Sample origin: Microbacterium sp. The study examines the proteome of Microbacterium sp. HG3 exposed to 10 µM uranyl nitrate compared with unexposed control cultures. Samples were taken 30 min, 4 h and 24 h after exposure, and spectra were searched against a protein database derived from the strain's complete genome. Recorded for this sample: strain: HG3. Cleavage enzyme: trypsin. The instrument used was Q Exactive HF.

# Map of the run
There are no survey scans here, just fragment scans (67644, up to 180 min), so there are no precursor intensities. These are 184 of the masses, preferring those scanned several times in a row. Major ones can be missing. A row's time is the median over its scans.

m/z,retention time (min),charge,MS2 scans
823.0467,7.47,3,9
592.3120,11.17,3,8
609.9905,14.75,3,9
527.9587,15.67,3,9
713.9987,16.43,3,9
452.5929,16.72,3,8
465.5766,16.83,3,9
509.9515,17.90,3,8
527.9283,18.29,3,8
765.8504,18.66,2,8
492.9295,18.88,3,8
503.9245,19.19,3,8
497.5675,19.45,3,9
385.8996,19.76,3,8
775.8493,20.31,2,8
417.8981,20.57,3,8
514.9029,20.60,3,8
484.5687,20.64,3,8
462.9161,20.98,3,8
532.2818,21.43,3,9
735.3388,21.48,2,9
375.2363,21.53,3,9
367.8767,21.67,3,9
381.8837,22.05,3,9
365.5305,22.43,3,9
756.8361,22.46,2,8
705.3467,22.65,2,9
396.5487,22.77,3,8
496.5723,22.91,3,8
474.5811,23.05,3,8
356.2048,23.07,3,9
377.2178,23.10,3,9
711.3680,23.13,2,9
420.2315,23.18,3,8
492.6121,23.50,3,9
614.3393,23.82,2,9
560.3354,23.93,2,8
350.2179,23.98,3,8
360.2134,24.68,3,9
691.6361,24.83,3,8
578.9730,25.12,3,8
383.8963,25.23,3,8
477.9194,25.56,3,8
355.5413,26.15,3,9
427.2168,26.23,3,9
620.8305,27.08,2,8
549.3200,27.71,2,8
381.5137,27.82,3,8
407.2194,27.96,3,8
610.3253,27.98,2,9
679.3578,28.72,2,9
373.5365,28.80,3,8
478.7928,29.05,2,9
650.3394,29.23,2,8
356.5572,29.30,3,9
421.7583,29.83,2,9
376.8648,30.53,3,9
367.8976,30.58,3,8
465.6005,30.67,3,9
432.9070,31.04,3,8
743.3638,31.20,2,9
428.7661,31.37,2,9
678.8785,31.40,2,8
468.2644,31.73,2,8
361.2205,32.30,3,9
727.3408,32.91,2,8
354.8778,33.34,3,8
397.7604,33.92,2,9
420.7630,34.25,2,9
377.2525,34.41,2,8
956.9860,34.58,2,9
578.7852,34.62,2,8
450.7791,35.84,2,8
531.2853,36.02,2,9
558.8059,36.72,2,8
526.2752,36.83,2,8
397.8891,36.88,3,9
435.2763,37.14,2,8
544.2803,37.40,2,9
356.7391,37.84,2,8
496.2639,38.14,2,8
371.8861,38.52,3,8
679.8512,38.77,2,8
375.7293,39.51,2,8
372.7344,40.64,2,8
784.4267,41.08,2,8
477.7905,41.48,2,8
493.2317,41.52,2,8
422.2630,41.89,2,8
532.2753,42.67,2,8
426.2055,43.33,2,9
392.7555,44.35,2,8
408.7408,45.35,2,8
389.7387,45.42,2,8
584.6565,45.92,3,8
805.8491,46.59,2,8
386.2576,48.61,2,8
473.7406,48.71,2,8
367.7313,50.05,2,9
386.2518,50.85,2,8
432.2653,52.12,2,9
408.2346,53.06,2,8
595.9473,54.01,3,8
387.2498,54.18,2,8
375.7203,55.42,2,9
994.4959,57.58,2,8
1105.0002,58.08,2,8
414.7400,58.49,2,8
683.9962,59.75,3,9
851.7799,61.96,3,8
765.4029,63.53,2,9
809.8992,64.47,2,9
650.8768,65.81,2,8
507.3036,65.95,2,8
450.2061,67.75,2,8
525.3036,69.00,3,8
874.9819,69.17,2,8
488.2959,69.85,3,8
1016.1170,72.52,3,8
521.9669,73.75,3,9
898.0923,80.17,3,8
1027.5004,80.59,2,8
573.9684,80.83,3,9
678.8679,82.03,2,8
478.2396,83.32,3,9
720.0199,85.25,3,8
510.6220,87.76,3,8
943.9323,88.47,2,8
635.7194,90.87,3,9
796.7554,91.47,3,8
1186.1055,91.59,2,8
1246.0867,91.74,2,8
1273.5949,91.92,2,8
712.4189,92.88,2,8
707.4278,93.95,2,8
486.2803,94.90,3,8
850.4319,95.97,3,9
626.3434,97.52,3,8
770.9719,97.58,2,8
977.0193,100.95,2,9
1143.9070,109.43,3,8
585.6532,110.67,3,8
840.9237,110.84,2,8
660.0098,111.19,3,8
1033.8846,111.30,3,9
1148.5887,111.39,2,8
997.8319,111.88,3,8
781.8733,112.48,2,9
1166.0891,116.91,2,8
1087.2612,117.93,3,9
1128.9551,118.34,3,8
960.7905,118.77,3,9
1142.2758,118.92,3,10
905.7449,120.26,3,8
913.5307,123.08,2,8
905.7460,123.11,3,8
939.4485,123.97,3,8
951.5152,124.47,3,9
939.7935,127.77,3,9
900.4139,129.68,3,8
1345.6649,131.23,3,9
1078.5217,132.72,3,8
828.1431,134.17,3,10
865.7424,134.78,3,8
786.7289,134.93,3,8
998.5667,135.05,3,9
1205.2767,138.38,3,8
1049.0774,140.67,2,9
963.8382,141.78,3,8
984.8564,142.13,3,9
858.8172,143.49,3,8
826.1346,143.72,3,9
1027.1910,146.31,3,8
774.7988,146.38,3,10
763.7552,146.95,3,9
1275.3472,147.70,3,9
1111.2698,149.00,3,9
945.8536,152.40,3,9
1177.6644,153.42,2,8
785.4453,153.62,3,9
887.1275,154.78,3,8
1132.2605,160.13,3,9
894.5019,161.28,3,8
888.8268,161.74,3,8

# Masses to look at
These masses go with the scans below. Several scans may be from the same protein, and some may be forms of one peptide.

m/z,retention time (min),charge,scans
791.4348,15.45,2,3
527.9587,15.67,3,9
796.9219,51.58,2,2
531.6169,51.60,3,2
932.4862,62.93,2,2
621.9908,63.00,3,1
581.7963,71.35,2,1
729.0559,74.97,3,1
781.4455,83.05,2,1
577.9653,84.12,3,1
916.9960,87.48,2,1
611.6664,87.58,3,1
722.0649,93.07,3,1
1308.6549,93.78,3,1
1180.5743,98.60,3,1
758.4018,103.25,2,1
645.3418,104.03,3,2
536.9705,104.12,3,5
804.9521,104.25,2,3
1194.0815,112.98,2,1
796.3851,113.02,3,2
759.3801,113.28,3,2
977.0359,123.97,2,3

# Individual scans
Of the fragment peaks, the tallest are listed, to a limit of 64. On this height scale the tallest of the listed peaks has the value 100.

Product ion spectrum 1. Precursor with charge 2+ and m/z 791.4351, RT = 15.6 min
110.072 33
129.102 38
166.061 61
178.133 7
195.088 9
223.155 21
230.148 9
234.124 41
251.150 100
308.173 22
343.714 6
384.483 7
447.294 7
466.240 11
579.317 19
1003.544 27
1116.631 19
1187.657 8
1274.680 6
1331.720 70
Marked peaks: 447.294: y4, 1003.544: y10, 1116.631: y11, 1187.657: y12, 1274.680: y13, 1331.720: y14, 251.150: b2, 308.173: b3, 466.240: b5, 129.102: y1-H2O, 223.155: a2, 195.088: HG internal, 230.148: TK internal, 110.072: immonium H
Plausible peptides:
1) IHGSALGADELAATKK: probable, 90%

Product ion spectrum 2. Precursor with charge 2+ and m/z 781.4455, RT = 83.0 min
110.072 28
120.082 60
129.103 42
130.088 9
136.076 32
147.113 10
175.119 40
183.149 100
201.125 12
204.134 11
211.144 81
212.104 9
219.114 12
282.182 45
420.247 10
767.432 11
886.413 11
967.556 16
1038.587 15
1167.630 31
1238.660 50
Marked peaks: 147.113: y1, 420.247: y4, 767.432: y7, 967.556: y9, 1038.587: y10, 1167.630: y11, 1238.660: y12, 211.144: b2, 129.103: y1-H2O, 130.088: y1-NH3, 201.125: y2-NH3, 183.149: a2, 282.182: PLA internal, 136.076: immonium Y
Plausible peptides:
1) IPLAEATVYLATTAK: confident, 99%
Source protein: ATPase AAA (MLI01_19150, A0A4Y4B9E2, Microbacterium maritypicum)

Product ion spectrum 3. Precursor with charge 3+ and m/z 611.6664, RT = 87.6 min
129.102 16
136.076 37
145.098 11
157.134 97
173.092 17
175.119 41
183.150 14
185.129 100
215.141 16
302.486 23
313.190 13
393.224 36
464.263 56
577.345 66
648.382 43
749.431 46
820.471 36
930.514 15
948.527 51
Marked peaks: 175.119: y1, 393.224: y3, 464.263: y4, 577.345: y5, 648.382: y6, 749.431: y7, 820.471: y8, 948.527: y10, 185.129: b2, 930.514: y10-H2O, 157.134: a2, 145.098: AT-CO internal, 173.092: AT internal, 313.190: IGAA internal
Plausible peptides:
1) ALITGGDSGIGAATAIAFAR: probable, 90%

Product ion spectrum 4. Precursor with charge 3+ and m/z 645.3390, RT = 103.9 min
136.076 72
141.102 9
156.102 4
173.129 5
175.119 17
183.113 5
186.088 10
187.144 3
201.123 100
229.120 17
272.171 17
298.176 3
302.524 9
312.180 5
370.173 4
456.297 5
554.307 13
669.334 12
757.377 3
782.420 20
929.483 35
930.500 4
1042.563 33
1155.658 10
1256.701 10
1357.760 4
Marked peaks: 175.119: y1, 312.180: y2, 554.307: y4, 669.334: y5, 782.420: y6, 929.483: y7, 1042.563: y8, 1155.658: y9, 1256.701: y10, 1357.760: y11, 229.120: b2, 201.123: a2, 186.088: GQ internal, 136.076: immonium Y
Plausible peptides:
1) DLYGQTTILFLDEIHR: confident, 99%
Source protein: ATPase AAA (MLI01_19150, A0A4Y4B9E2, Microbacterium maritypicum)

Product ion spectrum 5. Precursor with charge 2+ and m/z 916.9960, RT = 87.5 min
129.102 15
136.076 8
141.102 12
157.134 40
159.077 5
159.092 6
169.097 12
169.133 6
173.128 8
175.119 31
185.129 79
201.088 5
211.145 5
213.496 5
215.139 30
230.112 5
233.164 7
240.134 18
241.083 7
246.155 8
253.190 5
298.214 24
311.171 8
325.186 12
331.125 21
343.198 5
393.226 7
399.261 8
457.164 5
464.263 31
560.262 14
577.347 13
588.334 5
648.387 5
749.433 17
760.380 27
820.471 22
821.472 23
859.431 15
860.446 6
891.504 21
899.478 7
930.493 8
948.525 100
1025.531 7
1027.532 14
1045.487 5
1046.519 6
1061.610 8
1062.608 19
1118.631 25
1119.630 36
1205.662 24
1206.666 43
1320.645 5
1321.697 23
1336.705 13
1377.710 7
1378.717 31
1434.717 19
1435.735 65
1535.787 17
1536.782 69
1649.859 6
Same neutral mass as scan 3, at another charge and at about the same time. The peaks in common include that scan's y1, y3, y4, y5, y6, y7, y8 and y10.
Marked peaks: 175.119: y1, 246.155: y2, 393.226: y3, 464.263: y4, 577.347: y5, 648.387: y6, 749.433: y7, 820.471: y8, 891.504: y9, 948.525: y10, 1061.610: y11, 1118.631: y12, 1205.662: y13, 1377.710: y15, 1434.717: y16, 1535.787: y17, 185.129: b2, 298.214: b3, 399.261: b4, 157.134: a2, 159.077: TG internal, 215.139: IT internal, 331.125: TGGD internal, 821.472: y8 iso1
Plausible peptides:
1) ALITGGDSGIGAATAIAFAR: confident, 99%

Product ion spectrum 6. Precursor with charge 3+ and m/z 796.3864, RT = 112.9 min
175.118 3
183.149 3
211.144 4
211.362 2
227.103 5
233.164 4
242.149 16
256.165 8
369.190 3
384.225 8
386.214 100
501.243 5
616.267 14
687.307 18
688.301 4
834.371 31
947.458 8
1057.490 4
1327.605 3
Marked peaks: 175.118: y1, 386.214: y4, 501.243: y5, 616.267: y6, 687.307: y7, 834.371: y8, 947.458: y9, 256.165: b3, 384.225: b4, 1327.605: b12, 369.190: y4-NH3, 1057.490: y19-H2O^2, 227.103: PE internal, 242.149: LQ internal
Plausible peptides:
1) AALQPEWLSDSELLFADDPGGR: probable, 90%

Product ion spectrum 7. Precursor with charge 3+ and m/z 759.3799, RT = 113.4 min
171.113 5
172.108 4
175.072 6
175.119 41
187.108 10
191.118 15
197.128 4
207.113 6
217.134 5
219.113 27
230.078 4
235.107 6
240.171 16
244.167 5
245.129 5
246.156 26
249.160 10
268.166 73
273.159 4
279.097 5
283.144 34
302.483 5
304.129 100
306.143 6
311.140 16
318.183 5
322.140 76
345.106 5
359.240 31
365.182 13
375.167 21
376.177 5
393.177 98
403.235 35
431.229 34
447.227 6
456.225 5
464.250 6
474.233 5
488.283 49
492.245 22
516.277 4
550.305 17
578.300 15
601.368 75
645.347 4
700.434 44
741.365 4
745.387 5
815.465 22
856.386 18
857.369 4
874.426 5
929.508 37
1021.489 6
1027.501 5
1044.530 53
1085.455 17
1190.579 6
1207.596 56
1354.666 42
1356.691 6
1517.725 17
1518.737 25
Marked peaks: 175.119: y1, 246.156: y2, 359.240: y3, 488.283: y4, 601.368: y5, 700.434: y6, 815.465: y7, 929.508: y8, 1044.530: y9, 1207.596: y10, 1354.666: y11, 1517.725: y12, 175.072: b2, 322.140: b3, 393.177: b4, 492.245: b5, 1027.501: y9-NH3, 304.129: b3-H2O, 375.167: b4-H2O, 474.233: b5-H2O, 365.182: a4, 464.250: a5, 171.113: AV internal, 191.118: FA-CO internal, 197.128: VP internal, 207.113: SF-CO internal, 219.113: FA internal, 230.078: DN internal, 235.107: SF internal, 268.166: AVP internal, 279.097: YD internal, 283.144: YF-CO internal, 306.143: SFA internal, 311.140: YF internal, 318.183: FAV internal, 345.106: DND internal, 431.229: PGLY internal, 578.300: PGLYF internal, 741.365: PGLYFY internal, 1518.737: y12 iso1
Plausible peptides:
1) SSFAVPGLYFYDNDVIEIAR: confident, 99%

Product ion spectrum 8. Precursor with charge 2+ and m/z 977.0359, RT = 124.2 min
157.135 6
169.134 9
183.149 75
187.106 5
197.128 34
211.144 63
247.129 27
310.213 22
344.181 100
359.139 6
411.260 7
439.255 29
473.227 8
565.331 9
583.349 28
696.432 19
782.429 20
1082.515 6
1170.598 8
Marked peaks: 247.129: y2, 344.181: y3, 473.227: y4, 782.429: y7, 359.139: b4-H2O, 310.213: PVI internal, 411.260: PVIT internal, 439.255: PVIE internal, 583.349: PVITTA internal
Plausible peptides:
1) MSASVPVITTAIPVIEPID: possible, 60%
2) another sequence or form: possible, 40%

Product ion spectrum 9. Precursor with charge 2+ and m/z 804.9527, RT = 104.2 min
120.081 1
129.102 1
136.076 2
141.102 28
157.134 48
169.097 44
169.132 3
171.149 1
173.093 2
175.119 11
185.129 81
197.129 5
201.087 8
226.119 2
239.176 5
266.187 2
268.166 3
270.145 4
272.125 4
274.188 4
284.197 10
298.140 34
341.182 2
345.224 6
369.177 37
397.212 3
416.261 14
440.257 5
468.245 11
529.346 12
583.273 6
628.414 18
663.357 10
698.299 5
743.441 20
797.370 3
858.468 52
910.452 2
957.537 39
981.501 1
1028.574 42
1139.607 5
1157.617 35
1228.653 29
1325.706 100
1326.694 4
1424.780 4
Marked peaks: 175.119: y1, 274.188: y2, 345.224: y3, 416.261: y4, 529.346: y5, 628.414: y6, 743.441: y7, 858.468: y8, 957.537: y9, 1028.574: y10, 1157.617: y11, 1228.653: y12, 1325.706: y13, 663.357: y13^2, 1424.780: y14, 185.129: b2, 284.197: b3, 1139.607: y11-H2O, 266.187: b3-H2O, 157.134: a2, 141.102: PA-CO internal, 169.097: PA internal, 169.132: VP-CO internal, 173.093: AE-CO internal, 197.129: VP internal, 201.087: AE internal, 268.166: VPA internal, 272.125: AEA internal, 298.140: PAE internal, 369.177: PAEA internal, 468.245: PAEAV internal, 583.273: PAEAVD internal
Plausible peptides:
1) AIVPAEAVDDVIAAVR: confident, 99%

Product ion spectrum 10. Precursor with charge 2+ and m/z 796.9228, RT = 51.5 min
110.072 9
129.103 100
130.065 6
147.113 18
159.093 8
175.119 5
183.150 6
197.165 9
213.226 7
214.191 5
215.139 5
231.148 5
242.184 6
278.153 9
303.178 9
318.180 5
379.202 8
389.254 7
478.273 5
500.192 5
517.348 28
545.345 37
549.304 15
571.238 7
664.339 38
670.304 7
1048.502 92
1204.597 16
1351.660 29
Marked peaks: 147.113: y1, 278.153: y2, 379.202: y3, 478.273: y4, 549.304: y5, 664.339: y6, 1048.502: y10, 1204.597: y12, 1351.660: y13, 242.184: b2, 389.254: b3, 545.345: b5, 129.103: y1-H2O, 214.191: a2, 517.348: a5, 318.180: IFG internal, 571.238: PSEADA internal
Plausible peptides:
1) KIFGVPSEADAVTMK: confident, 99%

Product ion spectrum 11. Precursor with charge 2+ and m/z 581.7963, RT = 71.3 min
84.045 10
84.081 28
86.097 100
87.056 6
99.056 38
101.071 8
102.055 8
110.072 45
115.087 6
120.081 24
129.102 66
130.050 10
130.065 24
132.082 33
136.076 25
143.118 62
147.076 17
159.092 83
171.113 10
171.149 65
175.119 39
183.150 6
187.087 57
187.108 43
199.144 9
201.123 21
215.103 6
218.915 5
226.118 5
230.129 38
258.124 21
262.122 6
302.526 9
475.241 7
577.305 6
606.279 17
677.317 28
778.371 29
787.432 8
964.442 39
Marked peaks: 175.119: y1, 475.241: y4, 606.279: y5, 677.317: y6, 778.371: y7, 964.442: y8, 199.144: b2, 171.149: a2, 159.092: immonium W
Plausible peptides:
1) VVWTAMGGWR: confident, 99%

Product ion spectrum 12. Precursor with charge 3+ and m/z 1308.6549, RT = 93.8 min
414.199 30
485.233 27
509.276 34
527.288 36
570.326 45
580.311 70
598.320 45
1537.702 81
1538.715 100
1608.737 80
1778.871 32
Marked peaks: 1537.702: y15, 1608.737: y16, 1778.871: y18, 414.199: b5, 527.288: b6, 598.320: b7, 509.276: b6-H2O, 580.311: b7-H2O, 570.326: a7, 1538.715: y15 iso1
Plausible peptides:
1) AGEGVLAPLGAPAPVGQYVC[Carbamidomethyl]HVAVAPNGSALIASC[Carbamidomethyl]YGDGR selected as M+2: possible, 60%
2) another sequence or form: possible, 40%

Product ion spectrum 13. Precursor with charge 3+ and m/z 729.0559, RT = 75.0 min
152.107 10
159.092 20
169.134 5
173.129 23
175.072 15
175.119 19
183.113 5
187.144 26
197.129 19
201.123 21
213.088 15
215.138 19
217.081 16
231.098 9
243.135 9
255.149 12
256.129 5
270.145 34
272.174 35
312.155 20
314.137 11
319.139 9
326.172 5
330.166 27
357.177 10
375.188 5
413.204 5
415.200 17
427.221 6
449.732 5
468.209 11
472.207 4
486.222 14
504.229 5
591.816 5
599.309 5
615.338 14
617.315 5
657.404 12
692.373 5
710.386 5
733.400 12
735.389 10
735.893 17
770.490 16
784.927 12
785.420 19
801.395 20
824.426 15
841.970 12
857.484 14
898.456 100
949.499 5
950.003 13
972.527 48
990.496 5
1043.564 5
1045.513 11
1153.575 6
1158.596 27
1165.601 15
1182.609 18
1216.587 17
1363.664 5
Marked peaks: 175.119: y1, 272.174: y2, 1182.609: y11, 591.816: y11^2, 735.389: y14^2, 784.927: y15^2, 949.499: y18^2, 175.072: b2, 375.188: b4, 504.229: b5, 617.315: b6, 255.149: y2-NH3, 1165.601: y11-NH3, 270.145: b3-H2O, 357.177: b4-H2O, 486.222: b5-H2O, 599.309: b6-H2O, 312.155: LSE-H2O internal, 330.166: LSE internal, 413.204: EVSP internal, 472.207: PTSGE internal, 735.893: y14^2 iso1
Plausible peptides:
1) SSLSELVSSLPTSGEVSPRPR: probable, 90%

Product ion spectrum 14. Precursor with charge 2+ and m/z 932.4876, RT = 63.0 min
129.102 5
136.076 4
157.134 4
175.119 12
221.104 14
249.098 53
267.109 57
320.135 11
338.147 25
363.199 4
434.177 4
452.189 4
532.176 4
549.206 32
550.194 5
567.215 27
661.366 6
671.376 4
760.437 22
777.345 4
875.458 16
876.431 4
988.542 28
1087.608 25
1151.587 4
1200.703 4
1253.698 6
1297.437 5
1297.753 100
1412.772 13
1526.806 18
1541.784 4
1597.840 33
Marked peaks: 175.119: y1, 363.199: y3, 661.366: y6, 760.437: y7, 875.458: y8, 988.542: y9, 1087.608: y10, 1200.703: y11, 1297.753: y12, 1412.772: y13, 1526.806: y14, 1597.840: y15, 267.109: b2, 338.147: b3, 452.189: b4, 567.215: b5, 777.345: b7, 876.431: b8, 249.098: b2-H2O, 320.135: b3-H2O, 434.177: b4-H2O, 549.206: b5-H2O, 550.194: b5-NH3
Plausible peptides:
1) EHANDPIVLDVQGLSTR: probable, 90%

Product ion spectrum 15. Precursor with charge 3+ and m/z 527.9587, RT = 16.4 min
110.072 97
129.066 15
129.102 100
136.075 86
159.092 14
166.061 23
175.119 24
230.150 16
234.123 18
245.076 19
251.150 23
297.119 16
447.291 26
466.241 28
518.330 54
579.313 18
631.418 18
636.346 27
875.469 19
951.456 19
Same neutral mass as scan 1, in a different charge state. Shared peaks include that scan's b2, b5 and y4.
Marked peaks: 447.291: y4, 518.330: y5, 631.418: y6, 251.150: b2, 466.241: b5, 636.346: b7, 951.456: b10, 129.102: y1-H2O, 129.066: GA internal, 230.150: TK internal, 245.076: DE internal, 110.072: immonium H
Plausible peptides:
1) IHGSALGADELAATKK: probable, 90%

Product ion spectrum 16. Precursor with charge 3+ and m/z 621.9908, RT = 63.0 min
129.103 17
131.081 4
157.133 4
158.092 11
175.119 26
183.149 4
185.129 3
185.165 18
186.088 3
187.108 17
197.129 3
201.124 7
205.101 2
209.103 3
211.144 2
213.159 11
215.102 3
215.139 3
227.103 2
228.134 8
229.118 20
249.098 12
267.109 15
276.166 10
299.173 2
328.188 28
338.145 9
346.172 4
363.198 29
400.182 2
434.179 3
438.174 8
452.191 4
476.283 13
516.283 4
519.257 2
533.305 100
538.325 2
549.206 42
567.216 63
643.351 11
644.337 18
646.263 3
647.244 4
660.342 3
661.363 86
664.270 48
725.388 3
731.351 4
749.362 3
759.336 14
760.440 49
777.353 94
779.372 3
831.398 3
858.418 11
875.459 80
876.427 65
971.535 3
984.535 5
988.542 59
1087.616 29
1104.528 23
Same neutral mass as scan 14, in a different charge state and at about the same time. Recurring here: scan 14's b8, y1, y3, y6, y7, y8, y9 and y10.
Marked peaks: 175.119: y1, 276.166: y2, 363.198: y3, 476.283: y4, 533.305: y5, 661.363: y6, 760.440: y7, 875.459: y8, 988.542: y9, 1087.616: y10, 267.109: b2, 338.145: b3, 452.191: b4, 567.216: b5, 664.270: b6, 777.353: b7, 876.427: b8, 1104.528: b10, 158.092: y1-NH3, 346.172: y3-NH3, 516.283: y5-NH3, 643.351: y6-H2O, 644.337: y6-NH3, 249.098: b2-H2O, 434.179: b4-H2O, 549.206: b5-H2O, 646.263: b6-H2O, 647.244: b6-NH3, 759.336: b7-H2O, 858.418: b8-H2O, 749.362: a7, 183.149: PI-CO internal, 185.165: IV-CO internal, 186.088: AN internal, 187.108: DV-CO internal, 201.124: LS internal, 209.103: HA internal, 211.144: PI internal, 213.159: IV internal, 215.102: DV internal, 228.134: VQ internal, 229.118: LD internal, 299.173: QGL internal, 328.188: VLD internal, 400.182: DVQG internal, 438.174: HAND internal, 538.325: PIVLD internal
Plausible peptides:
1) EHANDPIVLDVQGLSTR: confident, 99%

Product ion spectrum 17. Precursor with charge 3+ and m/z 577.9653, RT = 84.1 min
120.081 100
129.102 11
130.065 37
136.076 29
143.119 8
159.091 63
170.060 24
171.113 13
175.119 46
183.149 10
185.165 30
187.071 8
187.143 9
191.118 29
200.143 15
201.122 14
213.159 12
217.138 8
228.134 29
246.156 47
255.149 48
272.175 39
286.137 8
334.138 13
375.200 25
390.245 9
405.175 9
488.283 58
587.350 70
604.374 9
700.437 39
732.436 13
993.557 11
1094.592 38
Marked peaks: -
Plausible peptides: unassigned

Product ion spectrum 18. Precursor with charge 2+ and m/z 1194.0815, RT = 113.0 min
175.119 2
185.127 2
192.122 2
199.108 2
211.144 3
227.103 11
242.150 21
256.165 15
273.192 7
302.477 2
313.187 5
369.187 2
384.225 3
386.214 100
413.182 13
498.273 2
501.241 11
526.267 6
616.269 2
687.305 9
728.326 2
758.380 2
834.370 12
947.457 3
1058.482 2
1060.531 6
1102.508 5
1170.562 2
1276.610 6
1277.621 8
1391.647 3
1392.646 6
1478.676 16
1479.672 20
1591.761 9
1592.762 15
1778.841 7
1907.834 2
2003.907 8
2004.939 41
Same neutral mass as scan 6, at another charge and at about the same time. Recurring here: scan 6's b4, y1, y4, y5, y6, y7, y8 and y9.
Marked peaks: 175.119: y1, 386.214: y4, 501.241: y5, 616.269: y6, 687.305: y7, 834.370: y8, 947.457: y9, 1060.531: y10, 1276.610: y12, 1391.647: y13, 1478.676: y14, 1591.761: y15, 2003.907: y18, 256.165: b3, 384.225: b4, 369.187: y4-NH3, 185.127: AL internal, 199.108: PE-CO internal, 227.103: PE internal, 242.150: LQ internal, 313.187: ALQ internal, 413.182: PEW internal, 526.267: PEWL internal, 728.326: PEWLSD internal, 1277.621: y12 iso1, 1479.672: y14 iso1, 1592.762: y15 iso1
Plausible peptides:
1) AALQPEWLSDSELLFADDPGGR: confident, 99%

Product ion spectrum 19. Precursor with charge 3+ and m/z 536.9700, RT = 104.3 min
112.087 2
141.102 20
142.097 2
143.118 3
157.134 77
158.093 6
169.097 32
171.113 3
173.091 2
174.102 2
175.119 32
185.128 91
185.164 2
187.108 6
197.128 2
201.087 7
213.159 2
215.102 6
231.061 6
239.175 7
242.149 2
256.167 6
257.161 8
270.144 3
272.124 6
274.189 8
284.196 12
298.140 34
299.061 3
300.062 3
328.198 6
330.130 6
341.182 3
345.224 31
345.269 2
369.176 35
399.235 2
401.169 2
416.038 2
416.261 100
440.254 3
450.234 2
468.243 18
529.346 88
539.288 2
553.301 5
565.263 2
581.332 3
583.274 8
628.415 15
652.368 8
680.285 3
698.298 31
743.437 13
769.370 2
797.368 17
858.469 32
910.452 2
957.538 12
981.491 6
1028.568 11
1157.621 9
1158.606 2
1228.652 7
Same neutral mass as scan 9, at another charge and at about the same time. Recurring here: scan 9's y5, y6, y7, y8, y9, y10, y11 and y12.
Marked peaks: 175.119: y1, 274.189: y2, 345.224: y3, 416.261: y4, 529.346: y5, 628.415: y6, 743.437: y7, 858.469: y8, 957.538: y9, 1028.568: y10, 1157.621: y11, 1228.652: y12, 185.128: b2, 284.196: b3, 581.332: b6, 652.368: b7, 981.491: b10, 158.093: y1-NH3, 257.161: y2-NH3, 328.198: y3-NH3, 399.235: y4-NH3, 157.134: a2, 141.102: PA-CO internal, 143.118: AV-CO internal, 169.097: PA internal, 171.113: AV internal, 173.091: AE-CO internal, 185.164: IV-CO internal, 187.108: VD-CO internal, 197.128: VP internal, 201.087: AE internal, 213.159: IV internal, 215.102: VD internal, 231.061: DD internal, 242.149: AAV internal, 256.167: IAA internal, 272.124: AEA internal, 298.140: PAE internal, 330.130: VDD internal, 369.176: PAEA internal, 401.169: AVDD internal, 468.243: PAEAV internal, 583.274: PAEAVD internal, 112.087: immonium R-NH3
Plausible peptides:
1) AIVPAEAVDDVIAAVR: confident, 99%

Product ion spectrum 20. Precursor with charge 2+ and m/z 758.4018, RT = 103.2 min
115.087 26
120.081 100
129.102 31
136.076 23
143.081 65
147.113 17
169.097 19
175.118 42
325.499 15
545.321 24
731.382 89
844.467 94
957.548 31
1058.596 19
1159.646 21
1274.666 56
Marked peaks: 175.118: y1, 731.382: y7, 844.467: y8, 957.548: y9, 1058.596: y10, 1274.666: y12, 115.087: AA-CO internal, 143.081: AA internal
Plausible peptides:
1) QLESTLLAIDAADR: probable, 90%
Source protein: Uncharacterized protein (NS220_03615, A0A147EZT1, Microbacterium testaceum)

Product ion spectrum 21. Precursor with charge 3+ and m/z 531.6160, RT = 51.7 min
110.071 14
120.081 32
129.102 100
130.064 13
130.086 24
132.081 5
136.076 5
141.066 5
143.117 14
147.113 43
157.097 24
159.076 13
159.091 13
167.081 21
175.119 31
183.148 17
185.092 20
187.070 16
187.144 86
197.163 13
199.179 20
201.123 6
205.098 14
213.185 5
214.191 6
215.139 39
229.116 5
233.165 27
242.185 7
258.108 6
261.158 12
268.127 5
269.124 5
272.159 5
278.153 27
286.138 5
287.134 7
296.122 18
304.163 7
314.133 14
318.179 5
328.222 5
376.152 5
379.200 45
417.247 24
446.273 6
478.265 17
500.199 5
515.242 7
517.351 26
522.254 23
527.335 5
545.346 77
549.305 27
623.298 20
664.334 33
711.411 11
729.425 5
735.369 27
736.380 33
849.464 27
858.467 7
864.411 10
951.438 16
Same neutral mass as scan 10, at another charge and at about the same time. Shared peaks include scan 10's b2, b5, y1, y2, y3, y4, y5 and y6.
Marked peaks: 147.113: y1, 278.153: y2, 379.200: y3, 478.265: y4, 549.305: y5, 664.334: y6, 735.369: y7, 864.411: y8, 951.438: y9, 242.185: b2, 446.273: b4, 545.346: b5, 729.425: b7, 858.467: b8, 129.102: y1-H2O, 130.086: y1-NH3, 527.335: b5-H2O, 711.411: b7-H2O, 214.191: a2, 517.351: a5, 258.108: ADA internal, 272.159: AVT internal, 286.138: DAV internal, 296.122: PSE-H2O internal, 304.163: FGV internal, 314.133: PSE internal, 318.179: IFG internal, 417.247: IFGV internal, 500.199: PSEAD internal, 120.081: immonium F
Plausible peptides:
1) KIFGVPSEADAVTMK: confident, 99%
Apparently also in the isolation window: TLIITPYDK (2+, m/z 532.31): 215.139: b2, 328.222: b3, 522.254: y4, 623.298: y5, 849.464: y7

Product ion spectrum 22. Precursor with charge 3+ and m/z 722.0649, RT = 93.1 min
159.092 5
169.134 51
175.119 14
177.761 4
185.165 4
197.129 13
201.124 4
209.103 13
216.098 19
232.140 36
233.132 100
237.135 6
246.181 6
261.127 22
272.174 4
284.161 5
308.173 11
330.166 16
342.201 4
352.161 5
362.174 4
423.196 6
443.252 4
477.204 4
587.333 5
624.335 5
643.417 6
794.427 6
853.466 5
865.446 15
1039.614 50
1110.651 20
Marked peaks: 246.181: y2, 643.417: y6, 1039.614: y10, 1110.651: y11, 261.127: b2, 362.174: b3, 477.204: b4, 197.129: b2-CH4SO, 853.466: b8-CH4SO, 233.132: a2, 209.103: HA internal, 237.135: VH internal, 308.173: VHA internal, 330.166: ITD internal, 342.201: DLI internal, 352.161: DVH internal, 423.196: DVHA internal, 443.252: ITDL internal, 624.335: PAIDVQ internal
Plausible peptides:
1) M[Oxidation]ITDLIDVHAPAIDVQGLVK: probable, 90%
Source protein: Amino acid ABC transporter ATP-binding protein (NMQ05_03680, A0ACD4B802, Microbacterium maritypicum)

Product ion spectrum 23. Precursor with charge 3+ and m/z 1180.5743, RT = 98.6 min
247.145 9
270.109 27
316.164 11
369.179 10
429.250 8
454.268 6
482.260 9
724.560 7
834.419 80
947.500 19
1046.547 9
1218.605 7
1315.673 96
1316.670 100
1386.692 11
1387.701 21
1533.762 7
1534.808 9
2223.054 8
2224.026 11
Marked peaks: 369.179: y7^2, 834.419: y8, 947.500: y9, 1046.547: y10, 1218.605: y12, 1315.673: y13, 1386.692: y14, 1533.762: y15, 247.145: b2, 2223.054: b20, 316.164: b3-H2O, 429.250: b4-H2O, 270.109: PGD internal, 482.260: PGDVL internal, 1316.670: y13 iso1, 1387.701: y14 iso1
Plausible peptides:
1) FVSLWSSAQERPSDDAEVFAPGDVLPVSGTSMR selected as M+2: probable, 90%

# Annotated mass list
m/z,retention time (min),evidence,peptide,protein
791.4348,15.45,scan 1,IHGSALGADELAATKK,-
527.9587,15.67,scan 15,IHGSALGADELAATKK,-
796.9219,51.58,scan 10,KIFGVPSEADAVTMK,-
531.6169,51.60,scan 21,KIFGVPSEADAVTMK,-
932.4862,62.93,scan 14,EHANDPIVLDVQGLSTR,-
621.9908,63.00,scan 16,EHANDPIVLDVQGLSTR,-
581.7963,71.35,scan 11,VVWTAMGGWR,-
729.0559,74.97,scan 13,SSLSELVSSLPTSGEVSPRPR,-
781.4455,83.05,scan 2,IPLAEATVYLATTAK,ATPase AAA (A0A4Y4B9E2)
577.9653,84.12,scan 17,unassigned,-
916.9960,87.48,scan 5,ALITGGDSGIGAATAIAFAR,-
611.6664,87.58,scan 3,ALITGGDSGIGAATAIAFAR,-
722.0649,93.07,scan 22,M[Oxidation]ITDLIDVHAPAIDVQGLVK,Amino acid ABC transporter ATP-binding protein (A0ACD4B802)
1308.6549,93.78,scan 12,AGEGVLAPLGAPAPVGQYVC[Carbamidomethyl]HVAVAPNGSALIASC[Carbamidomethyl]YGDGR selected as M+2 (uncertain),-
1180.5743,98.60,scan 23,FVSLWSSAQERPSDDAEVFAPGDVLPVSGTSMR selected as M+2,-
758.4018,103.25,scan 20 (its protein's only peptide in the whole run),QLESTLLAIDAADR,Uncharacterized protein (A0A147EZT1) (rests on one peptide)
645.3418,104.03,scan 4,DLYGQTTILFLDEIHR,ATPase AAA (A0A4Y4B9E2)
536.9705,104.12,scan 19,AIVPAEAVDDVIAAVR,-
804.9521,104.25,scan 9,AIVPAEAVDDVIAAVR,-
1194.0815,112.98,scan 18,AALQPEWLSDSELLFADDPGGR,-
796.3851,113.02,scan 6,AALQPEWLSDSELLFADDPGGR,-
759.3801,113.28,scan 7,SSFAVPGLYFYDNDVIEIAR,-
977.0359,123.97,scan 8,MSASVPVITTAIPVIEPID (uncertain),-

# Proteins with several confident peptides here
- Scans 2 and 4: 2 peptides of ATPase AAA (MLI01_19150, A0A4Y4B9E2, Microbacterium maritypicum). These scans cover residues 106-121 and 346-360 of its 455 residues.